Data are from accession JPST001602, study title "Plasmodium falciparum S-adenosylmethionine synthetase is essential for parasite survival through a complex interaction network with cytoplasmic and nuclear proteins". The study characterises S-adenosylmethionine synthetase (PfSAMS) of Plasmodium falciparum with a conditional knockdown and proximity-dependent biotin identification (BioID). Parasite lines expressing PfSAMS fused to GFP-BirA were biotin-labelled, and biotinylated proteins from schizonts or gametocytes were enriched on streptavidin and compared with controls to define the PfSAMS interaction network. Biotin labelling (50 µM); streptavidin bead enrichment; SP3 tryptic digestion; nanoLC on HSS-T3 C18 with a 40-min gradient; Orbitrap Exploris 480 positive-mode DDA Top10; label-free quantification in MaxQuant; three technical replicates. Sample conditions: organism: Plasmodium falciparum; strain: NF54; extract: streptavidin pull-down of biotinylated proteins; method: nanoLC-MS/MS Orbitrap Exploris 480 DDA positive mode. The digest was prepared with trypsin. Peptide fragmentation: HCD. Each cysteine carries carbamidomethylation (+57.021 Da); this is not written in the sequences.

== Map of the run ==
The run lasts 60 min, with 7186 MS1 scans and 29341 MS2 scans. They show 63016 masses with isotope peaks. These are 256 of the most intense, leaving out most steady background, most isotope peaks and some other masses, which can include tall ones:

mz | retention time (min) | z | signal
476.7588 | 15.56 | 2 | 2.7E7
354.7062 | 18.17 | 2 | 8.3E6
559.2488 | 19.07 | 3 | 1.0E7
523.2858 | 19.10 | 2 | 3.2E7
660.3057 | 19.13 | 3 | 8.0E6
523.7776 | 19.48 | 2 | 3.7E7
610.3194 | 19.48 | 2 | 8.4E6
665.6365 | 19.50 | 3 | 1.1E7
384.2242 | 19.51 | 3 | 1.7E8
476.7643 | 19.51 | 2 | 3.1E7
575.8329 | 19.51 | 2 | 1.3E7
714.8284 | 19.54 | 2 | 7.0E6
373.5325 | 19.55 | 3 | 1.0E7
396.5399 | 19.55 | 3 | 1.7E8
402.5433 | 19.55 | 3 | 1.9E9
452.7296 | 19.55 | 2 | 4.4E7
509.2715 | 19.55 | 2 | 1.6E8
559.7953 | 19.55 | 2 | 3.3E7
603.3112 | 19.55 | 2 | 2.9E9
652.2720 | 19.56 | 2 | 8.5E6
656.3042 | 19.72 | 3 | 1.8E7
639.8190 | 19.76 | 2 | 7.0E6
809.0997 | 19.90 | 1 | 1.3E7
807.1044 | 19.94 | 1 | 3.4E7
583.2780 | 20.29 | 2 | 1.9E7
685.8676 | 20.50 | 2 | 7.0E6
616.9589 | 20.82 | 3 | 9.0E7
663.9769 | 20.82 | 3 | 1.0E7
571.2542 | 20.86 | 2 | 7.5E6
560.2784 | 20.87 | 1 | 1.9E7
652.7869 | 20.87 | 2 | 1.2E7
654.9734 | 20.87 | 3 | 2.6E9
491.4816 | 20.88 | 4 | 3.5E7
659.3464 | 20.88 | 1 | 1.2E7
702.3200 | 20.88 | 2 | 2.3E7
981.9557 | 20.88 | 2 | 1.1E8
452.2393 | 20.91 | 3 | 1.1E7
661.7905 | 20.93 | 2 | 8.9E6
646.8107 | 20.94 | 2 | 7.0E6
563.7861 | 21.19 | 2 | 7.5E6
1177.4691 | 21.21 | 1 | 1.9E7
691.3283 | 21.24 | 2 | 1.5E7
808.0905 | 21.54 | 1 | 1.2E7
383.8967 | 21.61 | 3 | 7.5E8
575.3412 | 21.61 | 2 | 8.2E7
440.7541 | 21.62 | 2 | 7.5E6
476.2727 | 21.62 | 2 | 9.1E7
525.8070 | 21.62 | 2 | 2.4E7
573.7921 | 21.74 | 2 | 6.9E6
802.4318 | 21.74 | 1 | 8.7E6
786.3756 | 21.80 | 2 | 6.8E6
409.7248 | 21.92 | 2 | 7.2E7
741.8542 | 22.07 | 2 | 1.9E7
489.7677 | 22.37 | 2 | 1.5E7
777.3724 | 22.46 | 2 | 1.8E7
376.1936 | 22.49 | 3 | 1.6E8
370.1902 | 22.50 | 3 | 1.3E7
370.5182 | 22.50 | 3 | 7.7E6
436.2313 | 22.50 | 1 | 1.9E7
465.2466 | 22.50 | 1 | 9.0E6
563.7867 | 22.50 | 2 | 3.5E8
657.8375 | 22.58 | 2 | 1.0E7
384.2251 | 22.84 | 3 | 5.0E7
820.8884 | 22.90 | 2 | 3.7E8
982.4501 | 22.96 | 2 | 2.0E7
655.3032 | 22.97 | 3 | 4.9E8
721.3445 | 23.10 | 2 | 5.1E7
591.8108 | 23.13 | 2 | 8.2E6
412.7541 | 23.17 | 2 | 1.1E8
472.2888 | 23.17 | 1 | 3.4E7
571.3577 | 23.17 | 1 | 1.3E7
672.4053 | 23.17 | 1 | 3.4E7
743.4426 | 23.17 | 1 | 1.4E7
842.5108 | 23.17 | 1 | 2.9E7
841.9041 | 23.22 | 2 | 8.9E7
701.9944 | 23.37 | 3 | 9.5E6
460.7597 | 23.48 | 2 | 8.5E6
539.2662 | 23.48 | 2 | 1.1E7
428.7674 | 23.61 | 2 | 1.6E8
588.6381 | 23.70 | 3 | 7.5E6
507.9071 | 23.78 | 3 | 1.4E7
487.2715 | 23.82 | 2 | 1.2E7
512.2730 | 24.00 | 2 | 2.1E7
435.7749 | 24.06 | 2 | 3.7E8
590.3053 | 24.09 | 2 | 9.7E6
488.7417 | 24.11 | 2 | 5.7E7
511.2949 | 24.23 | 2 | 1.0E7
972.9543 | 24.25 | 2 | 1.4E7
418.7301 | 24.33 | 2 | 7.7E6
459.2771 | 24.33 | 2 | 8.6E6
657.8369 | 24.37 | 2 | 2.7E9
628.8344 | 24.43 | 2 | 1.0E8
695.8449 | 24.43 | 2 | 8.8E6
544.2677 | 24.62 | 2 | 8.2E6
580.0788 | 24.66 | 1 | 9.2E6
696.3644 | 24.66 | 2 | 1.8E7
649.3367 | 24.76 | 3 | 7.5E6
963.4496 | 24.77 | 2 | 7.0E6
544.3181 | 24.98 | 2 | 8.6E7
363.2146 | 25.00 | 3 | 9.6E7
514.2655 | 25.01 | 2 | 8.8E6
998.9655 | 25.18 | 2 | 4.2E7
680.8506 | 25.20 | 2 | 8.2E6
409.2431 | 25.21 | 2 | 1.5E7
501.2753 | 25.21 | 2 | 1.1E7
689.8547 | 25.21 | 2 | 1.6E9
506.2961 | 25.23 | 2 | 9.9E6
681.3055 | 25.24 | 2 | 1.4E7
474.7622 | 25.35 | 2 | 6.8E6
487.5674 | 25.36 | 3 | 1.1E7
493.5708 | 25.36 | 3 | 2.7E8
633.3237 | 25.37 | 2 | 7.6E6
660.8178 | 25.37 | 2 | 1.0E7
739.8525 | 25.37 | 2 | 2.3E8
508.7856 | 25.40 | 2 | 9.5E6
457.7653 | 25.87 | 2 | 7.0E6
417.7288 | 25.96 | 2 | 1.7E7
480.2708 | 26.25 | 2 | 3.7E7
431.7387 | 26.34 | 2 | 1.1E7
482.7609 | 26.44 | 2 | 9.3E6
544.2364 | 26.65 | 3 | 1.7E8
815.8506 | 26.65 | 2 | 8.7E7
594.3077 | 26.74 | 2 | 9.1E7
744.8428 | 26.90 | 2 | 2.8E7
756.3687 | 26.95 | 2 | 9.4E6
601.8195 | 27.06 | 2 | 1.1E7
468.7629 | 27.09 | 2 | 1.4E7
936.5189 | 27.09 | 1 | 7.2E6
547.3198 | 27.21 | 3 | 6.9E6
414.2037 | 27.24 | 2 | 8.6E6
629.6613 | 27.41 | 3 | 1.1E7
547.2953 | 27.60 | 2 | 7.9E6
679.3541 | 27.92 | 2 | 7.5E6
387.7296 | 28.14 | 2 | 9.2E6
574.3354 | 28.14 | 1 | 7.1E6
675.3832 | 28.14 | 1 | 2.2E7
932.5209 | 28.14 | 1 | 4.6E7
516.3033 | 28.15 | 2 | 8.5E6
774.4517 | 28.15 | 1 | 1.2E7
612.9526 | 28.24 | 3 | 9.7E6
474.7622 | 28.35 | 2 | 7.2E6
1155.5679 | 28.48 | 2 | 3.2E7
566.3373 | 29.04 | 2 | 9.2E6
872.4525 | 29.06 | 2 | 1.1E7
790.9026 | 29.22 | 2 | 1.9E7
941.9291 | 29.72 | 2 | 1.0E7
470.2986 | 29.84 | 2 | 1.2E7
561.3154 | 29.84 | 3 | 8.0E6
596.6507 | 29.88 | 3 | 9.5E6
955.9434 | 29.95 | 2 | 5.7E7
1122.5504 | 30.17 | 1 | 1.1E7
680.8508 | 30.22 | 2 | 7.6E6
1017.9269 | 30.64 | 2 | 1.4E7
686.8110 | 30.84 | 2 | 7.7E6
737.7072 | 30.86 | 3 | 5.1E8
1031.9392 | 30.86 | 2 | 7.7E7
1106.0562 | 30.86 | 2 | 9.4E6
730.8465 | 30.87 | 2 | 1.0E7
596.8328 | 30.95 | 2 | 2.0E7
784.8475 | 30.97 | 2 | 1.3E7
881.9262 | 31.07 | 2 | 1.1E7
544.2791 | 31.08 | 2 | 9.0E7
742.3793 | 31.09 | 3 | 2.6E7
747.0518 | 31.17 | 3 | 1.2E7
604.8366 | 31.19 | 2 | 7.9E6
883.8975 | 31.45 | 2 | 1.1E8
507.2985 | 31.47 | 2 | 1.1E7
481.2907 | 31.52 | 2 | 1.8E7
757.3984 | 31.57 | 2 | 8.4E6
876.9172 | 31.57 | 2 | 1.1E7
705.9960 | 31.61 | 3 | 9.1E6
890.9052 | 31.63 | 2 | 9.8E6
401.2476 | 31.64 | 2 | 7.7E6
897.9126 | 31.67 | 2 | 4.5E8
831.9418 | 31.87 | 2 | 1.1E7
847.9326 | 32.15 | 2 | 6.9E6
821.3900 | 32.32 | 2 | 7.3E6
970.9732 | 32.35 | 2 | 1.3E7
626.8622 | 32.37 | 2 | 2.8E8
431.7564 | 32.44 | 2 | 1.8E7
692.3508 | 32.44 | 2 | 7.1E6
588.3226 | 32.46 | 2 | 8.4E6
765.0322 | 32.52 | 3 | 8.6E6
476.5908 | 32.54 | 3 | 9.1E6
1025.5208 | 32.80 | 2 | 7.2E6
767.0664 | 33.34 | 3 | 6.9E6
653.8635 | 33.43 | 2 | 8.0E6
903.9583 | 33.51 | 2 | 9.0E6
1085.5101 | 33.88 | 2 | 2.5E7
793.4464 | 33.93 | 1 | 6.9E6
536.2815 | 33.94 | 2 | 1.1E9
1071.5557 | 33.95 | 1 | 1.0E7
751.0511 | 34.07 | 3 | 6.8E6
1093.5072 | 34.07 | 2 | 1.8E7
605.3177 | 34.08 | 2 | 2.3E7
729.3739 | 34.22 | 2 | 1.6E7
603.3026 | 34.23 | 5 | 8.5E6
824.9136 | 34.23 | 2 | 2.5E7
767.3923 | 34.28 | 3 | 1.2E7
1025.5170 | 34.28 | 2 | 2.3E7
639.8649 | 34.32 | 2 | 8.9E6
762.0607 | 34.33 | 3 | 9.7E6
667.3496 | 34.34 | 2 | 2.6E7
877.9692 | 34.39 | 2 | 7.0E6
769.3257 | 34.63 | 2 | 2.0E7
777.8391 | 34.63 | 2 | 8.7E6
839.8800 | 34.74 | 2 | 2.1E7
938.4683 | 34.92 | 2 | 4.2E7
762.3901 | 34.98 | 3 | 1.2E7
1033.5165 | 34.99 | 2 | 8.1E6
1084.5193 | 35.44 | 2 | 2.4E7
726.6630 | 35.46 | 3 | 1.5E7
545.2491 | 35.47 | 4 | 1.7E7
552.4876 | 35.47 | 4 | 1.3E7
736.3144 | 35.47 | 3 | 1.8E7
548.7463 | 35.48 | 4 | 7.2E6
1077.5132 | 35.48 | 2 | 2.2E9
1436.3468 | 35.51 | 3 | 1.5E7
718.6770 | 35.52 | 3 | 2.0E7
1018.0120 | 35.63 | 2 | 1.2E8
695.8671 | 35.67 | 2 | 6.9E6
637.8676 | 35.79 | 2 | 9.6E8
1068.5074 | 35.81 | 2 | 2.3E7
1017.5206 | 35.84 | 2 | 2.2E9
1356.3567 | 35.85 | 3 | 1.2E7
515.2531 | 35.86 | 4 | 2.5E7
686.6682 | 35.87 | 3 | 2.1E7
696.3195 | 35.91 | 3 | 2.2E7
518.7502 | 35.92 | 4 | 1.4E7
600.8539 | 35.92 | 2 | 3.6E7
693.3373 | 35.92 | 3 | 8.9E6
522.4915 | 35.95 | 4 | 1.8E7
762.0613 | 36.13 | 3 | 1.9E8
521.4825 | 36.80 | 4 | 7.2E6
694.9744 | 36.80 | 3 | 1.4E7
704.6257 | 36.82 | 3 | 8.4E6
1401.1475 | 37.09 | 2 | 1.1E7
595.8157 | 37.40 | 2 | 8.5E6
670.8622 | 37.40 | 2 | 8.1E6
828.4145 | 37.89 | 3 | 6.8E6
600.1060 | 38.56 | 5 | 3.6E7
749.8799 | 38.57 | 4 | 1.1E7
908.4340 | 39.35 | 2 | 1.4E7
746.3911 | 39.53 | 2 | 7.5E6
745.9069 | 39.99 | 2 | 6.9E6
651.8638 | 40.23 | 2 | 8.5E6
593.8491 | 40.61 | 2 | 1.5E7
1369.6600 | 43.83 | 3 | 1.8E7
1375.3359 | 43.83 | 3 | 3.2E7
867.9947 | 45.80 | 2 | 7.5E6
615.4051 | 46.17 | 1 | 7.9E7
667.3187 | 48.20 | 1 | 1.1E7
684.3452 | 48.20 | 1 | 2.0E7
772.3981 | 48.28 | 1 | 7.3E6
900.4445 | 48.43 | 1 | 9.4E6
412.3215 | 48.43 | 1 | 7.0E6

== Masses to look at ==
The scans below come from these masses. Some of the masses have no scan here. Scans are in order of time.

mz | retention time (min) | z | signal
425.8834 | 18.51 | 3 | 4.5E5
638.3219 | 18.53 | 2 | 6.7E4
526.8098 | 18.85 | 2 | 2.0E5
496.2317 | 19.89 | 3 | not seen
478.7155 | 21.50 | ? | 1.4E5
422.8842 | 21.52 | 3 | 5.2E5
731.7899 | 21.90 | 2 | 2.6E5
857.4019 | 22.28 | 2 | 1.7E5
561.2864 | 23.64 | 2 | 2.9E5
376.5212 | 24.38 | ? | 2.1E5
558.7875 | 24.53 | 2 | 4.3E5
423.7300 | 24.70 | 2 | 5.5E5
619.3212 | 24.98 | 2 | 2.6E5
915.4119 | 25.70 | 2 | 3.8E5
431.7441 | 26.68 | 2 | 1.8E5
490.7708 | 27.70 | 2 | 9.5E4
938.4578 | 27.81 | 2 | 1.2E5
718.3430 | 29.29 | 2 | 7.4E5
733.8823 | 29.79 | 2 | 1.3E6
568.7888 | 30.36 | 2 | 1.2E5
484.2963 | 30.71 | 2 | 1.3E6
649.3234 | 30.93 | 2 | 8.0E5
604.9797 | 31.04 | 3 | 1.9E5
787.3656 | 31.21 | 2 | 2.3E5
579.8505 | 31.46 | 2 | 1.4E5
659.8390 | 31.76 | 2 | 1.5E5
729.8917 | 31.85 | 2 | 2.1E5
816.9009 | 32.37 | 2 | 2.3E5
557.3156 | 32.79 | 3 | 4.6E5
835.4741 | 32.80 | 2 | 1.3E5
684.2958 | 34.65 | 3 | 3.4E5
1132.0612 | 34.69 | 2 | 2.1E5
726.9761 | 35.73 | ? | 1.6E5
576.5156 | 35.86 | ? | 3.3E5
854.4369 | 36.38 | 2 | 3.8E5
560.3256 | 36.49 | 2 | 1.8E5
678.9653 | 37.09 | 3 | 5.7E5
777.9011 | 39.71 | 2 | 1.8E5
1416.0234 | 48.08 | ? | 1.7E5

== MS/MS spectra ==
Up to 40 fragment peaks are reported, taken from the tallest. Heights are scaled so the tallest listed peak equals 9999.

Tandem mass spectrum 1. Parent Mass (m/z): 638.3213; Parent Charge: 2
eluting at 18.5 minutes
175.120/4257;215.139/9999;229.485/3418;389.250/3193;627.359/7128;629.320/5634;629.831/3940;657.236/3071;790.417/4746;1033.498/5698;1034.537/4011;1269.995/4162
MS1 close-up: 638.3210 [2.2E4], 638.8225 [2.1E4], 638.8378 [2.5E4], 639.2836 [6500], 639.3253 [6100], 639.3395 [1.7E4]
Annotated peaks:
m/z 175.120: y1
m/z 215.139: a2
m/z 389.250: y3
m/z 627.359: y5
m/z 629.320: prec-H2O^2
m/z 790.417: y6
m/z 1033.498: y8
Sequences that fit:
  ELNEYHTTIR - 99%

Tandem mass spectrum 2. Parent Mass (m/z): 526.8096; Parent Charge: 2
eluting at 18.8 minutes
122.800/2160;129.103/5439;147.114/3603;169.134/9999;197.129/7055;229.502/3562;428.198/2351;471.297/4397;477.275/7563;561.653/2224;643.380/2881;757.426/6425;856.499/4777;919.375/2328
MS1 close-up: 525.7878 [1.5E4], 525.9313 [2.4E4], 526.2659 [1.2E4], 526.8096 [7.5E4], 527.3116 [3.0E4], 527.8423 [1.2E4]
Annotated peaks:
m/z 129.103: y1-H2O
m/z 147.114: y1
m/z 169.134: a2
m/z 197.129: b2
m/z 471.297: y5
m/z 477.275: y10^2
m/z 643.380: y7
m/z 757.426: y8
m/z 856.499: y9
Sequences that fit:
  VPVNATPGAVK - 99%

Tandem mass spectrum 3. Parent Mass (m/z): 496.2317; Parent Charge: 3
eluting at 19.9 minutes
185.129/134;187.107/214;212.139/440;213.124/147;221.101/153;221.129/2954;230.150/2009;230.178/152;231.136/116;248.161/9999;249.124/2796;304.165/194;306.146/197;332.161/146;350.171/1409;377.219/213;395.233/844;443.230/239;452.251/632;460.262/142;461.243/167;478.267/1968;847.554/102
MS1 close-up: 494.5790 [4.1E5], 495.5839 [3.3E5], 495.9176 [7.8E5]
Annotated peaks: no assignments
Sequences that fit: unknown

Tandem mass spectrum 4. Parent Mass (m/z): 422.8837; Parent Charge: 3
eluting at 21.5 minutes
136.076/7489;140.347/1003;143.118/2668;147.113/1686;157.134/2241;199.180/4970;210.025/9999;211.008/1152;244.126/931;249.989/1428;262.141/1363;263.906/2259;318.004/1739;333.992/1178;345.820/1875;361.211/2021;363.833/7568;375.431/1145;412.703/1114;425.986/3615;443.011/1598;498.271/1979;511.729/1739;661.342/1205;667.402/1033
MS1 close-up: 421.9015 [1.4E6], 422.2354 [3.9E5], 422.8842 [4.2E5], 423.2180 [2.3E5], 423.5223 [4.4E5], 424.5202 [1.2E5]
Annotated peaks:
m/z 136.076: immonium Y
m/z 147.113: y1
m/z 199.180: a2
m/z 262.141: y2
m/z 361.211: y3
m/z 412.703: y6^2
m/z 498.271: y4
m/z 661.342: y5
Sequences that fit:
  LIESYYHVDK - 99%

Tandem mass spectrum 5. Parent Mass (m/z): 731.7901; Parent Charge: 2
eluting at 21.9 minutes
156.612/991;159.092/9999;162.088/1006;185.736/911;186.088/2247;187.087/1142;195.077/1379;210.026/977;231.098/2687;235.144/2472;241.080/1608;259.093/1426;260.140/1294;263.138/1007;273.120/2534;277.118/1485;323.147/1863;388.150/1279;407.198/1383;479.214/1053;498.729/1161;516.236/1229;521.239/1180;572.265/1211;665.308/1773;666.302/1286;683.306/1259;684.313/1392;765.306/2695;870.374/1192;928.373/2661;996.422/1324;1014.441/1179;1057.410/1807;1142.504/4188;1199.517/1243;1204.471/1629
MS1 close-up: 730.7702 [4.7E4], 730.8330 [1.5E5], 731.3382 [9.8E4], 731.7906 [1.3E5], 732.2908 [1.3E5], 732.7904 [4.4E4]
Annotated peaks:
m/z 231.098: a2
m/z 241.080: b2-H2O
m/z 259.093: b2
m/z 388.150: b3-H2O
m/z 407.198: y3
m/z 521.239: y4
m/z 765.306: y6
m/z 928.373: y7
m/z 1057.410: y8
m/z 1204.471: y9
Sequences that fit:
  EEFEYDENMEK - 99%

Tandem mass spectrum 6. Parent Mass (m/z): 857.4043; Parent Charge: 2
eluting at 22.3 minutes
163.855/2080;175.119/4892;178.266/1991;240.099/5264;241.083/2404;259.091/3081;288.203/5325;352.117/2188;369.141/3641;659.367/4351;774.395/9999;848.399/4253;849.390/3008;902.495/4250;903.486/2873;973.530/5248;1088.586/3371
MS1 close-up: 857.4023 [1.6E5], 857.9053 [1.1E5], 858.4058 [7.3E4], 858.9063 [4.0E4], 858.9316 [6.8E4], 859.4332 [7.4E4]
Annotated peaks:
m/z 175.119: y1
m/z 240.099: b2
m/z 241.083: internal EE-H2O
m/z 259.091: internal EE
m/z 288.203: y2
m/z 352.117: b3-NH3
m/z 369.141: b3
m/z 659.367: y5
m/z 774.395: y6
m/z 848.399: prec-H2O^2
m/z 902.495: y7
m/z 973.530: y8
Sequences that fit:
  [-17.0265]-QQEEENAKDIEEIR - 99%

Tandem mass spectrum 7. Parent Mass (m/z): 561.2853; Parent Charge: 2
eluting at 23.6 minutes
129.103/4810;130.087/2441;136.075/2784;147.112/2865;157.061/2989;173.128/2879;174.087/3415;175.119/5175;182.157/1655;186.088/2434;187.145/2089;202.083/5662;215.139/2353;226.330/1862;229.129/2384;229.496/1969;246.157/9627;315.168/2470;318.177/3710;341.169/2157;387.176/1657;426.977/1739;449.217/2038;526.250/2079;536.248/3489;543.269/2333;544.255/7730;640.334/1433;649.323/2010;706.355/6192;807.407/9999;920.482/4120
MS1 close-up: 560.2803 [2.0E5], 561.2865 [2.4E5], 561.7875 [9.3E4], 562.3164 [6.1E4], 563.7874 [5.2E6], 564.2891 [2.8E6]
Annotated peaks:
m/z 129.103: y1-H2O
m/z 130.087: y1-NH3
m/z 147.112: y1
m/z 174.087: a2
m/z 187.145: internal LT-CO
m/z 202.083: b2
m/z 215.139: internal LT
m/z 315.168: b3
m/z 318.177: y4
m/z 449.217: y5
m/z 536.248: y6
m/z 649.323: y7
m/z 706.355: y8
m/z 807.407: y9
m/z 920.482: y10
Sequences that fit:
  NSLTGLSMGGGK - 99%

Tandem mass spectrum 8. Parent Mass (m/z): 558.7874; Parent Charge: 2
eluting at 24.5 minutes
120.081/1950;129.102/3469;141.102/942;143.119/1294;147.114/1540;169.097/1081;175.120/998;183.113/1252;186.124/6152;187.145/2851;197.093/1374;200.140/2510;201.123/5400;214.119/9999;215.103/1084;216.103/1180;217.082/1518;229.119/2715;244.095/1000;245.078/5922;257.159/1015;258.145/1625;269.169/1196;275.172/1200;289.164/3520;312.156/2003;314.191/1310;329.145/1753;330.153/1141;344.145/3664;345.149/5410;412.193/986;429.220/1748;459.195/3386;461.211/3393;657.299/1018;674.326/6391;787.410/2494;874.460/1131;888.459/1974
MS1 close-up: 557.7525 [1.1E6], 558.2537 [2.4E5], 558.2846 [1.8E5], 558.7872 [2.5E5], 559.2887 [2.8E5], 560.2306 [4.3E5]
Annotated peaks:
m/z 175.120: y1
m/z 201.123: a2
m/z 229.119: b2
m/z 289.164: y2
m/z 312.156: b3-H2O
m/z 461.211: y4
m/z 657.299: y6-NH3
m/z 674.326: y6
m/z 787.410: y7
m/z 888.459: y8
Sequences that fit:
  DLTINVGDNR - 99%

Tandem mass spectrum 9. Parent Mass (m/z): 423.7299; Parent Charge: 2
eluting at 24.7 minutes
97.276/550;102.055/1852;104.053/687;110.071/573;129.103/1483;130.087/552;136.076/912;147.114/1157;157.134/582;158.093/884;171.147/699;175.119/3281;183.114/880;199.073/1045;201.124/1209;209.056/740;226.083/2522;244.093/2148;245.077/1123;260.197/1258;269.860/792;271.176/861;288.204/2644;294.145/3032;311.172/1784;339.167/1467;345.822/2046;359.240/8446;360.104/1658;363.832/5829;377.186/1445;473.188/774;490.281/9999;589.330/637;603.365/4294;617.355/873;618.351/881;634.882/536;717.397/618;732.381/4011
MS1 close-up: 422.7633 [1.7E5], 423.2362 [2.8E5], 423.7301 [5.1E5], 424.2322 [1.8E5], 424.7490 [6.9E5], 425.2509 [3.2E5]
Annotated peaks:
m/z 102.055: a1
m/z 104.053: immonium M
m/z 158.093: y1-NH3
m/z 175.119: y1
m/z 226.083: b2-H2O
m/z 244.093: b2
m/z 271.176: y2-NH3
m/z 288.204: y2
m/z 339.167: b3-H2O
m/z 359.240: y3
m/z 490.281: y4
m/z 603.365: y5
Sequences that fit:
  ENIMALR - 99%

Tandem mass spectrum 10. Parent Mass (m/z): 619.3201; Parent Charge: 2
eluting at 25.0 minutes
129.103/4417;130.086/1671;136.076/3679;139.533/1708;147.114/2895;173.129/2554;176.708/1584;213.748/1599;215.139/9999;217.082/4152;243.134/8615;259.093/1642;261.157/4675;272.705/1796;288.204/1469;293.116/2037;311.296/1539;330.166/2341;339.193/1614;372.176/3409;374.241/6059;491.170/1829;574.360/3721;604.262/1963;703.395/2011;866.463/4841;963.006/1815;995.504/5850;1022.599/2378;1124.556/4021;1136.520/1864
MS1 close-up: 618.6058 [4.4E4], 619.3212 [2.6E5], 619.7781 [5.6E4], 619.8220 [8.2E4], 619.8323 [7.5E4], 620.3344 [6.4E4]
Annotated peaks:
m/z 129.103: y1-H2O
m/z 130.086: y1-NH3
m/z 136.076: immonium Y
m/z 147.114: y1
m/z 215.139: a2
m/z 217.082: internal ES
m/z 243.134: b2
m/z 259.093: internal EE
m/z 261.157: y2
m/z 293.116: internal EY
m/z 330.166: internal ESI
m/z 372.176: b3
m/z 374.241: y3
m/z 574.360: y5
m/z 703.395: y6
m/z 866.463: y7
m/z 995.504: y8
m/z 1124.556: y9
Sequences that fit:
  IEEYESIINK - 99%

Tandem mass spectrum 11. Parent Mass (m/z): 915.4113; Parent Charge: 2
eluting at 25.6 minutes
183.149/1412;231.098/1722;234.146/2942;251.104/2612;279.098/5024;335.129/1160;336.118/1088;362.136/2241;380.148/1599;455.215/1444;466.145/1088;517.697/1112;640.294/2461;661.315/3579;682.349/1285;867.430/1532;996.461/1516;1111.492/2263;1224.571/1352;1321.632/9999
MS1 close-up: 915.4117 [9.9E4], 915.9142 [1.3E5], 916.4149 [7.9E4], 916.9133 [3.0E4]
Annotated peaks:
m/z 231.098: internal TE
m/z 234.146: y2
m/z 251.104: a2
m/z 279.098: b2
m/z 362.136: b3-H2O
m/z 380.148: b3
m/z 455.215: internal EPLD
m/z 640.294: y5
m/z 661.315: y11^2
m/z 867.430: y7
m/z 996.461: y8
m/z 1111.492: y9
m/z 1224.571: y10
m/z 1321.632: y11
Sequences that fit:
  YDTEPLDENLNYESK - 99%

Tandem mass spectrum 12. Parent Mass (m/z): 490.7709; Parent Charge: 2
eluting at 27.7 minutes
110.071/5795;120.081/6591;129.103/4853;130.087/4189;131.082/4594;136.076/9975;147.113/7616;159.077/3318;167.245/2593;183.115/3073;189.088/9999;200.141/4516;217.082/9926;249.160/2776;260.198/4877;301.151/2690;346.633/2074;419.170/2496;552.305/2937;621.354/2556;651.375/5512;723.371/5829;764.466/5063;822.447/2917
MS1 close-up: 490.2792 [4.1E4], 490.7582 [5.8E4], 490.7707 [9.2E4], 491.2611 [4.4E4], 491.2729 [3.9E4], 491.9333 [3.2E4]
Annotated peaks:
m/z 129.103: y1-H2O
m/z 130.087: y1-NH3
m/z 136.076: immonium Y
m/z 147.113: y1
m/z 189.088: a2
m/z 217.082: b2
m/z 260.198: y2
m/z 552.305: y4
m/z 651.375: y5
m/z 764.466: y6
Sequences that fit:
  SELVEYLK - 99%

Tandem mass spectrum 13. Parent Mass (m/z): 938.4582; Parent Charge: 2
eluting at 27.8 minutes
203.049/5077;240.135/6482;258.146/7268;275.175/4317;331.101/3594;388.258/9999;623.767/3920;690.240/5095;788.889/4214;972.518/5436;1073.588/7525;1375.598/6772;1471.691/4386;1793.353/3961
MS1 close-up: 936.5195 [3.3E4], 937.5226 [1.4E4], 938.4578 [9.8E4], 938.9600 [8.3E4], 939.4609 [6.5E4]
Annotated peaks:
m/z 203.049: b1
m/z 258.146: y2-NH3
m/z 275.175: y2
m/z 388.258: y3
m/z 623.767: b10^2
m/z 690.240: b5
m/z 1073.588: y9
Sequences that fit:
  [+42.0106]-CEKDDITVNEEILQK - 99%

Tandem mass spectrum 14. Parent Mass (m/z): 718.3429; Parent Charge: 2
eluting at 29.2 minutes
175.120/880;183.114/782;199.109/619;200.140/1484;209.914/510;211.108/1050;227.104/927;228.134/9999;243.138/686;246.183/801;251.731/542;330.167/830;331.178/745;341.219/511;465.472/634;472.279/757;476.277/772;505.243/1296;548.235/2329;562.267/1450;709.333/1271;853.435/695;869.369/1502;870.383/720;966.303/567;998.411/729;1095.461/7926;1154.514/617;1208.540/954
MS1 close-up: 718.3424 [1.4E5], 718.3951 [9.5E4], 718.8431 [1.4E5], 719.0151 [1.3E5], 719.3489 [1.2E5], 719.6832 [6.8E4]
Annotated peaks:
m/z 199.109: internal PE-CO
m/z 200.140: a2
m/z 211.108: b2-NH3
m/z 227.104: internal PE
m/z 228.134: b2
m/z 341.219: b3
m/z 505.243: y4
m/z 548.235: y9^2
m/z 562.267: y5
m/z 709.333: y6
m/z 869.369: y7
m/z 998.411: y8
m/z 1095.461: y9
m/z 1208.540: y10
Sequences that fit:
  INIPECFGPCTK - 99%

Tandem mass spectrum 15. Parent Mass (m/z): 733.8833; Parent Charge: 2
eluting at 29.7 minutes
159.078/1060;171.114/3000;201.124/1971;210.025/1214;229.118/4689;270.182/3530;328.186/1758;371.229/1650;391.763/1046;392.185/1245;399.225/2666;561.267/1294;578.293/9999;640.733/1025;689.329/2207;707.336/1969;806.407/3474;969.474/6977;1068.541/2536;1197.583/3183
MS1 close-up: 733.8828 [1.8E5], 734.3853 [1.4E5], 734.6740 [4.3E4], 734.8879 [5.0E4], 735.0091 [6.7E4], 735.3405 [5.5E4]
Annotated peaks:
m/z 171.114: b2
m/z 201.124: internal VE-CO
m/z 229.118: internal VE
m/z 270.182: b3
m/z 328.186: internal VEV
m/z 371.229: a4
m/z 392.185: internal EVY
m/z 399.225: b4
m/z 561.267: y5-NH3
m/z 578.293: y5
m/z 689.329: y6-H2O
m/z 707.336: y6
m/z 806.407: y7
m/z 969.474: y8
m/z 1068.541: y9
m/z 1197.583: y10
Sequences that fit:
  GIVEVYVEPYGNK - 99%

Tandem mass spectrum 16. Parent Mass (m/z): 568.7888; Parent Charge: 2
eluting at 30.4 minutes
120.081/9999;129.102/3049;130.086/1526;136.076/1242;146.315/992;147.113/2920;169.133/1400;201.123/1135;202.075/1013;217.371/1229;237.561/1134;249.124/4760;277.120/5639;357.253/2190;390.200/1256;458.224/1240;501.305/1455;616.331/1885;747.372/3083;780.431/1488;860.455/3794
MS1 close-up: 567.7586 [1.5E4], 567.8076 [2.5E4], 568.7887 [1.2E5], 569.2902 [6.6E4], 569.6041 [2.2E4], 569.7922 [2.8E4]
Annotated peaks:
m/z 120.081: immonium F
m/z 129.102: y1-H2O
m/z 130.086: y1-NH3
m/z 147.113: y1
m/z 249.124: a2
m/z 277.120: b2
m/z 357.253: y3
m/z 390.200: b3
m/z 501.305: y5
m/z 616.331: y6
m/z 747.372: y7
m/z 860.455: y8
Sequences that fit:
  FEIMDGSPIK - 99%

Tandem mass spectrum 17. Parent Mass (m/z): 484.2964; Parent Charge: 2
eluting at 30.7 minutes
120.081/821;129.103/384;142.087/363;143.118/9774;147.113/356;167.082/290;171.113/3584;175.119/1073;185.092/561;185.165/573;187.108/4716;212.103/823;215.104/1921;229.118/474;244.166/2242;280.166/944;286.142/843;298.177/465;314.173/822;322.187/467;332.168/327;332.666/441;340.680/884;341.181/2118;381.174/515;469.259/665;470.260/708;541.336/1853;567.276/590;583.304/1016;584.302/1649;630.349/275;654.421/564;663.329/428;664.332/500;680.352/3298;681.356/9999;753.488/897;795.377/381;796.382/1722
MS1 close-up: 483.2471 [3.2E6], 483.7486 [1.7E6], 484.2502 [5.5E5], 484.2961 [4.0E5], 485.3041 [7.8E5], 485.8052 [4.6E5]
Annotated peaks:
m/z 129.103: y1-H2O
m/z 147.113: y1
m/z 187.108: a2
m/z 215.104: b2
m/z 244.166: y2
m/z 280.166: internal IPS-H2O
m/z 298.177: internal IPS
m/z 314.173: b3
m/z 541.336: y5
m/z 654.421: y6
m/z 753.488: y7
Sequences that fit:
  DVVIPSIPK - 99%
Probably mixed in: GLDPNFFR, 2+, precursor 483.25. Ions: b2 171.113, y1 175.119, b3 286.142, y2 322.187, y3 469.259, y4 583.304, y5 680.352, y6 795.377

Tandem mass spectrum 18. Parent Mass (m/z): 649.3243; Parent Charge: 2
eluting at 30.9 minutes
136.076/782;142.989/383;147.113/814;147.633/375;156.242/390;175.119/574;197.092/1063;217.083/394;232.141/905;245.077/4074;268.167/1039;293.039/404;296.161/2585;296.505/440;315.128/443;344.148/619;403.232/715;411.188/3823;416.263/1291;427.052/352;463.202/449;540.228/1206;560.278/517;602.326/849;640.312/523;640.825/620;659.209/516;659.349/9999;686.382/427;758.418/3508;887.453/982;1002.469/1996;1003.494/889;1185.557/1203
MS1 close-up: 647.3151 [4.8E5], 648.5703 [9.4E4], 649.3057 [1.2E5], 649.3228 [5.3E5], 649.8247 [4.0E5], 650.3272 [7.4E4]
Annotated peaks: no assignments
Sequences that fit: unassigned

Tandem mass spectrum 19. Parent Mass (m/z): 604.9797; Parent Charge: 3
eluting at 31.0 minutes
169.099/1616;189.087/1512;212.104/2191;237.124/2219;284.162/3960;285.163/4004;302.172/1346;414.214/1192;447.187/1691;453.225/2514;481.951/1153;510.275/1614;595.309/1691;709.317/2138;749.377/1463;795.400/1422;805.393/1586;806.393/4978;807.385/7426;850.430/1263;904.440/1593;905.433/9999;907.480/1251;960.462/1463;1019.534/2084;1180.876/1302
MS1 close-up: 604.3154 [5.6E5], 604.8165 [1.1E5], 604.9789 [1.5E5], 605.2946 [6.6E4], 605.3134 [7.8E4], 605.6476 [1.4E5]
Annotated peaks:
m/z 414.214: internal YLH
m/z 453.225: y7^2
m/z 709.317: y5
m/z 795.400: b7
m/z 850.430: y14^2
m/z 905.433: y7
Sequences that fit:
  LGPNYLHIPVNCPYR - 75%

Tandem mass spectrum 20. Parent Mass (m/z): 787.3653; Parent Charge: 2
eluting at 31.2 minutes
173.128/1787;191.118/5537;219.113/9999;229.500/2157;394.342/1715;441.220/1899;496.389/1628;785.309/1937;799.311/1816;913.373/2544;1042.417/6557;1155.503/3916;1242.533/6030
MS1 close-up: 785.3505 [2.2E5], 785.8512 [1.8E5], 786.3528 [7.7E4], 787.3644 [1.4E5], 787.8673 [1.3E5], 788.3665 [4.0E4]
Annotated peaks:
m/z 191.118: a2
m/z 219.113: b2
m/z 441.220: y3
m/z 913.373: y7
m/z 1042.417: y8
m/z 1155.503: y9
m/z 1242.533: y10
Sequences that fit:
  FALSIENDNEYMK - 99%

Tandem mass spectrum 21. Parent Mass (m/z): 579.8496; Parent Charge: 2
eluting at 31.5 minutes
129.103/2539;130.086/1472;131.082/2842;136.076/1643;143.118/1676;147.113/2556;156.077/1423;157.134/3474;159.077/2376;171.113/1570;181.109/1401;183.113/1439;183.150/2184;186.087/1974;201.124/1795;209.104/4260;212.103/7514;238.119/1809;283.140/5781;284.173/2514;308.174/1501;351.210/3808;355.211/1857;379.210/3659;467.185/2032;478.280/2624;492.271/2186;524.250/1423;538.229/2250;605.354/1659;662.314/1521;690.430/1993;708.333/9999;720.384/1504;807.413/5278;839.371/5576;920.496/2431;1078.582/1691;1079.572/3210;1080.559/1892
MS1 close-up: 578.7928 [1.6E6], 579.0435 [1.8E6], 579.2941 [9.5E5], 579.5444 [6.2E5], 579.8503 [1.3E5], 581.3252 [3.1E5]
Annotated peaks: no assignments
Sequences that fit: unidentified

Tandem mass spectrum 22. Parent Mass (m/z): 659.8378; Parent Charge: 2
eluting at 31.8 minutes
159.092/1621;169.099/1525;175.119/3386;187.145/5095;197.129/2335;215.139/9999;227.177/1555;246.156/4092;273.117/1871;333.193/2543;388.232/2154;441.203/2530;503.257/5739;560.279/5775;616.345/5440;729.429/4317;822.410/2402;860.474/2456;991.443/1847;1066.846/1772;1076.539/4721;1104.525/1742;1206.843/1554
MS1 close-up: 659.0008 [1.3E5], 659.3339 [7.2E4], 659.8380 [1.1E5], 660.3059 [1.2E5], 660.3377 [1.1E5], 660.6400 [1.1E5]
Annotated peaks:
m/z 175.119: y1
m/z 215.139: a2
m/z 227.177: internal LI
m/z 388.232: y3
m/z 441.203: b4-H2O
m/z 503.257: y4
m/z 616.345: y5
m/z 729.429: y6
m/z 860.474: y7
m/z 1076.539: y9
Sequences that fit:
  EIDTMLIDVNR - 99%

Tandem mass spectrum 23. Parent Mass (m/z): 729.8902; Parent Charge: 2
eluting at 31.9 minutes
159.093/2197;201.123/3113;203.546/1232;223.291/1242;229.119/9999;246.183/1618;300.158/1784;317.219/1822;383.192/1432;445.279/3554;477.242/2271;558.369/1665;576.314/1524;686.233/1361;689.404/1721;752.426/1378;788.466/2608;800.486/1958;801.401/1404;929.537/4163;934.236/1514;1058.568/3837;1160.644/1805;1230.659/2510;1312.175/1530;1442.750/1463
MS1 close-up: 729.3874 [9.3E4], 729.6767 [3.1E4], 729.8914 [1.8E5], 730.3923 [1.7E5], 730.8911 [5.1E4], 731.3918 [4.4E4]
Annotated peaks:
m/z 201.123: a2
m/z 229.119: b2
m/z 246.183: y2
m/z 300.158: b3
m/z 317.219: y3
m/z 383.192: b4-H2O
m/z 445.279: y4
m/z 558.369: y5
m/z 800.486: y7
m/z 929.537: y8
m/z 1058.568: y9
m/z 1230.659: y11
Sequences that fit:
  LDATEEELIQAVK - 99%

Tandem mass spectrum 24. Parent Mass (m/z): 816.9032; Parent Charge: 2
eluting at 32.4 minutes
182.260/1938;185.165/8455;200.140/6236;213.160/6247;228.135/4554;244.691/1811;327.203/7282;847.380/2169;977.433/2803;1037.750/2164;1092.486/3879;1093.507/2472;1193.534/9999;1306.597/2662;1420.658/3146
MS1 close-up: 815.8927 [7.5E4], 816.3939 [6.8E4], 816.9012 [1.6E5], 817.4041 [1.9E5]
Annotated peaks:
m/z 185.165: a2
m/z 200.140: internal LN-CO
m/z 213.160: b2
m/z 228.135: internal LN
m/z 327.203: b3
m/z 977.433: y8
m/z 1092.486: y9
m/z 1193.534: y10
m/z 1306.597: y11
m/z 1420.658: y12
Sequences that fit:
  VLNITDMNSTSFYK - 90%

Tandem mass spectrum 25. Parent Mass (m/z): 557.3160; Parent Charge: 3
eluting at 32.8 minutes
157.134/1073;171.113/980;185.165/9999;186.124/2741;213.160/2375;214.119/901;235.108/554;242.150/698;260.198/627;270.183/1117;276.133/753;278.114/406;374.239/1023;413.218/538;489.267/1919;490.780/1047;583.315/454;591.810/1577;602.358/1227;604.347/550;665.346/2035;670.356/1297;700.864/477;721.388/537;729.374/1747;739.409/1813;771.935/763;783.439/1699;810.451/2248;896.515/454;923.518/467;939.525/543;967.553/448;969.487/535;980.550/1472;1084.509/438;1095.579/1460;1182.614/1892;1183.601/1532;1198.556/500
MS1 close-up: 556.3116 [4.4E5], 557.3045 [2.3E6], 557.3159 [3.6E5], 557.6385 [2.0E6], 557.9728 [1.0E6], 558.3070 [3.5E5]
Annotated peaks:
m/z 186.124: a2
m/z 214.119: b2
m/z 413.218: y3
m/z 583.315: y5
m/z 670.356: y6
m/z 783.439: y7
m/z 896.515: y8
m/z 967.553: y9
Sequences that fit:
  NVIVYNAIISGIHEK - 99%

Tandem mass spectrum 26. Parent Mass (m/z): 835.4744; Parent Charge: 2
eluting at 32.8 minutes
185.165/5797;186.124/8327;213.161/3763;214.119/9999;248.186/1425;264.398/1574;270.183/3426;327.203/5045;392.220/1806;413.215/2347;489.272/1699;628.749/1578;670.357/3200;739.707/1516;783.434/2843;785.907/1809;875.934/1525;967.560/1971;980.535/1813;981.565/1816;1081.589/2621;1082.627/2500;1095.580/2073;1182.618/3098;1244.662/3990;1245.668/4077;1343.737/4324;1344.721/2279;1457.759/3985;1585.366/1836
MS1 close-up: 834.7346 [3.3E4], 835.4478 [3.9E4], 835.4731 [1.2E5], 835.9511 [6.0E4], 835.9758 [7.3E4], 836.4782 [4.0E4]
The same neutral mass as scan 25, at another charge and at about the same time. Recurring here: scan 25's b2, y3, y6, y7 and y9.
Annotated peaks:
m/z 185.165: internal VI-CO
m/z 186.124: a2
m/z 213.161: internal VI
m/z 214.119: b2
m/z 327.203: b3
m/z 392.220: y7^2
m/z 413.215: y3
m/z 670.357: y6
m/z 783.434: y7
m/z 967.560: y9
m/z 1081.589: y10
m/z 1244.662: y11
m/z 1245.668: y11 iso1
m/z 1343.737: y12
Sequences that fit:
  NVIVYNAIISGIHEK - 90%

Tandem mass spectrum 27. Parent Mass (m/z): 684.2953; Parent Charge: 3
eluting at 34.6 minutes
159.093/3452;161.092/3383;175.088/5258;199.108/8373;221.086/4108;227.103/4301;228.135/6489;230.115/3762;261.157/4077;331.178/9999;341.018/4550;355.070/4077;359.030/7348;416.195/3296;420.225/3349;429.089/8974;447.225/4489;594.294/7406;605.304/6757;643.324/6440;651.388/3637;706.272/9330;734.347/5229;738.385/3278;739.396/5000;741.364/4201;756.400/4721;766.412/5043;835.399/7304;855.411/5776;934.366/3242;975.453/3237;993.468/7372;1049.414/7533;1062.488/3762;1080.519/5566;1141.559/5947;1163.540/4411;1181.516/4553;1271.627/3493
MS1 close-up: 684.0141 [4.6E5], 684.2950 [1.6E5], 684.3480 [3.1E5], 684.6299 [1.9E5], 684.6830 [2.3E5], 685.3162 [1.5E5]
Annotated peaks:
m/z 227.103: b2-NH3
m/z 261.157: y2
m/z 447.225: y4
m/z 594.294: y5
m/z 706.272: b6
m/z 741.364: y6
m/z 855.411: y7
m/z 934.366: b8
m/z 1049.414: b9
Sequences that fit:
  KDDEM[+15.9949]ALDDFNFFDANK - 99%

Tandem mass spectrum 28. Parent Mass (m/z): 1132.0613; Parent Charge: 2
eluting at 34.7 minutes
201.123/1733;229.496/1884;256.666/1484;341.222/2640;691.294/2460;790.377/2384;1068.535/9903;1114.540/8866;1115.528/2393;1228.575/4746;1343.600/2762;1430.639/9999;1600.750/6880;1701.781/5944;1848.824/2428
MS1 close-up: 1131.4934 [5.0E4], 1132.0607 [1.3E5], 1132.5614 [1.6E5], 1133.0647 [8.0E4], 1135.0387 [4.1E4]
Annotated peaks:
m/z 201.123: b2
m/z 691.294: y5
m/z 1114.540: y9
m/z 1228.575: y10
m/z 1343.600: y11
m/z 1430.639: y12
m/z 1600.750: y14
m/z 1701.781: y15
Sequences that fit:
  VTLTFTGISDNPNIVEEEER - 90%

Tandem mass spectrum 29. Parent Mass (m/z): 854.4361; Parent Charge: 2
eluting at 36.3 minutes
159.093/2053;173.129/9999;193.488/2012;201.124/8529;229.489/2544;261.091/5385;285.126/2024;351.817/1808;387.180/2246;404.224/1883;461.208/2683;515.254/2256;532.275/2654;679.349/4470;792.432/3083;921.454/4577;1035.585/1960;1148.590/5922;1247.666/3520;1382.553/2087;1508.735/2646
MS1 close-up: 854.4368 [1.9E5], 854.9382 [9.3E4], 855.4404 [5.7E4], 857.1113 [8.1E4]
Annotated peaks:
m/z 173.129: a2
m/z 201.124: b2
m/z 261.091: internal ME
m/z 387.180: y3-NH3
m/z 461.208: b4
m/z 515.254: y4-NH3
m/z 532.275: y4
m/z 679.349: y5
m/z 792.432: y6
m/z 921.454: y7
m/z 1148.590: y9
m/z 1247.666: y10
Sequences that fit:
  TVMEVNLELFQQEK - 99%

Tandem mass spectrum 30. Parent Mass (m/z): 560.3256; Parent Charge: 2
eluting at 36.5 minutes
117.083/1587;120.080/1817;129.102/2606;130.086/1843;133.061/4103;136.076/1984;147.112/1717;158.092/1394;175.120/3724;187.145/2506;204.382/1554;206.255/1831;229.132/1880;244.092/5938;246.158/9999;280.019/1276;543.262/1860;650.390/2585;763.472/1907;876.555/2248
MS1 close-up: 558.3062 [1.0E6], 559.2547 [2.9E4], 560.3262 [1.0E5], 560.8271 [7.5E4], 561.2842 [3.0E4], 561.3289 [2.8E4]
Annotated peaks:
m/z 129.102: y1-H2O
m/z 130.086: y1-NH3
m/z 136.076: immonium Y
m/z 147.112: y1
m/z 244.092: b2
m/z 650.390: y5
m/z 763.472: y6
m/z 876.555: y7
Sequences that fit:
  DQLIYNLLK - 95%

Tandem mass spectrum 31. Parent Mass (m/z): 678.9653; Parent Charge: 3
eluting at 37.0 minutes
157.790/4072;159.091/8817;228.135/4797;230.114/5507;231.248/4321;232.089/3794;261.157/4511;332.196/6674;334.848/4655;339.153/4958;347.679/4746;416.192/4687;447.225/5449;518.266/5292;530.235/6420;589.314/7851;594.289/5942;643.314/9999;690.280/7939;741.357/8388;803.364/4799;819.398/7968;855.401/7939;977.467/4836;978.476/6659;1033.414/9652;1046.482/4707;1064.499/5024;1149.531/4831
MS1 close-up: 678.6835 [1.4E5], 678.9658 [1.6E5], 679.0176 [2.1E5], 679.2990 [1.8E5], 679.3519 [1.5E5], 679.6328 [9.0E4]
Relative to scan 27, the neutral mass is about 15.99 Da lighter. Recurring here: scan 27's y2, y4, y5, y6 and y7. Shifted by that mass: that scan's b6 to 690.280, b9 to 1033.414.
Annotated peaks:
m/z 261.157: y2
m/z 332.196: y3
m/z 447.225: y4
m/z 594.289: y5
m/z 690.280: b6
m/z 741.357: y6
m/z 803.364: b7
m/z 855.401: y7
m/z 1033.414: b9
Sequences that fit:
  KDDEMALDDFNFFDANK - 99%

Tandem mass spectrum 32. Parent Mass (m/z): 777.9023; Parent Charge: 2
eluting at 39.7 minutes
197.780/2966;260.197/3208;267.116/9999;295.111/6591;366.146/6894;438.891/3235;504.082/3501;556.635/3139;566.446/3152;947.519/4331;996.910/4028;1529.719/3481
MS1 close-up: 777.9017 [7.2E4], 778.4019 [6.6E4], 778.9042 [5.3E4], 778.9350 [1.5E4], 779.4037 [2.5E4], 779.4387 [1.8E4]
Annotated peaks:
m/z 260.197: y2
m/z 267.116: a2
m/z 295.111: b2
m/z 366.146: b3
m/z 947.519: y8
Sequences that fit:
  MYALETNPFLDLK - 90%

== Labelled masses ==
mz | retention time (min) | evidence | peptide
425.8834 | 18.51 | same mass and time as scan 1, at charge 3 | ELNEYHTTIR
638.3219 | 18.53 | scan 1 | ELNEYHTTIR
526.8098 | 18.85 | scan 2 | VPVNATPGAVK
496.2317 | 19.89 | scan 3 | unknown
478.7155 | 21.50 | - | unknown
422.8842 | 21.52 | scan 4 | LIESYYHVDK
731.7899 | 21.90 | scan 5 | EEFEYDENMEK
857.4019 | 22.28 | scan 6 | [-17.0265]-QQEEENAKDIEEIR
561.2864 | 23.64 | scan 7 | NSLTGLSMGGGK
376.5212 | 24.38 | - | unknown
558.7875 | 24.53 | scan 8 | DLTINVGDNR
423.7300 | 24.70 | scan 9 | ENIMALR
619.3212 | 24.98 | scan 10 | IEEYESIINK
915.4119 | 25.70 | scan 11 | YDTEPLDENLNYESK
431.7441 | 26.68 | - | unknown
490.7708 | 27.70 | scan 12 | SELVEYLK
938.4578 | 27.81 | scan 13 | [+42.0106]-CEKDDITVNEEILQK
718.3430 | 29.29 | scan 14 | INIPECFGPCTK
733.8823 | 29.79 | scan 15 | GIVEVYVEPYGNK
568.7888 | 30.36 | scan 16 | FEIMDGSPIK
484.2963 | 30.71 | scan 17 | DVVIPSIPK
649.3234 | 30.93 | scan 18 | unknown
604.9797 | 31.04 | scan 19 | LGPNYLHIPVNCPYR (uncertain)
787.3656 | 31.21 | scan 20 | FALSIENDNEYMK
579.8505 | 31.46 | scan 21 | unknown
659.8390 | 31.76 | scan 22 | EIDTMLIDVNR
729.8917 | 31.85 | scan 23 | LDATEEELIQAVK
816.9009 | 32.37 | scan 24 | VLNITDMNSTSFYK
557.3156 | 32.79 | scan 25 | NVIVYNAIISGIHEK
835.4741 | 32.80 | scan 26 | NVIVYNAIISGIHEK
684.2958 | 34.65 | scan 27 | KDDEM[+15.9949]ALDDFNFFDANK
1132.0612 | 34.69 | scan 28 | VTLTFTGISDNPNIVEEEER
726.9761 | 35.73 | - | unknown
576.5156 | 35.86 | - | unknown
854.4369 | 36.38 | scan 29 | TVMEVNLELFQQEK
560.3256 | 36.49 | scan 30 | DQLIYNLLK
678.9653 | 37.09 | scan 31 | KDDEMALDDFNFFDANK
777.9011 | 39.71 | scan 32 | MYALETNPFLDLK
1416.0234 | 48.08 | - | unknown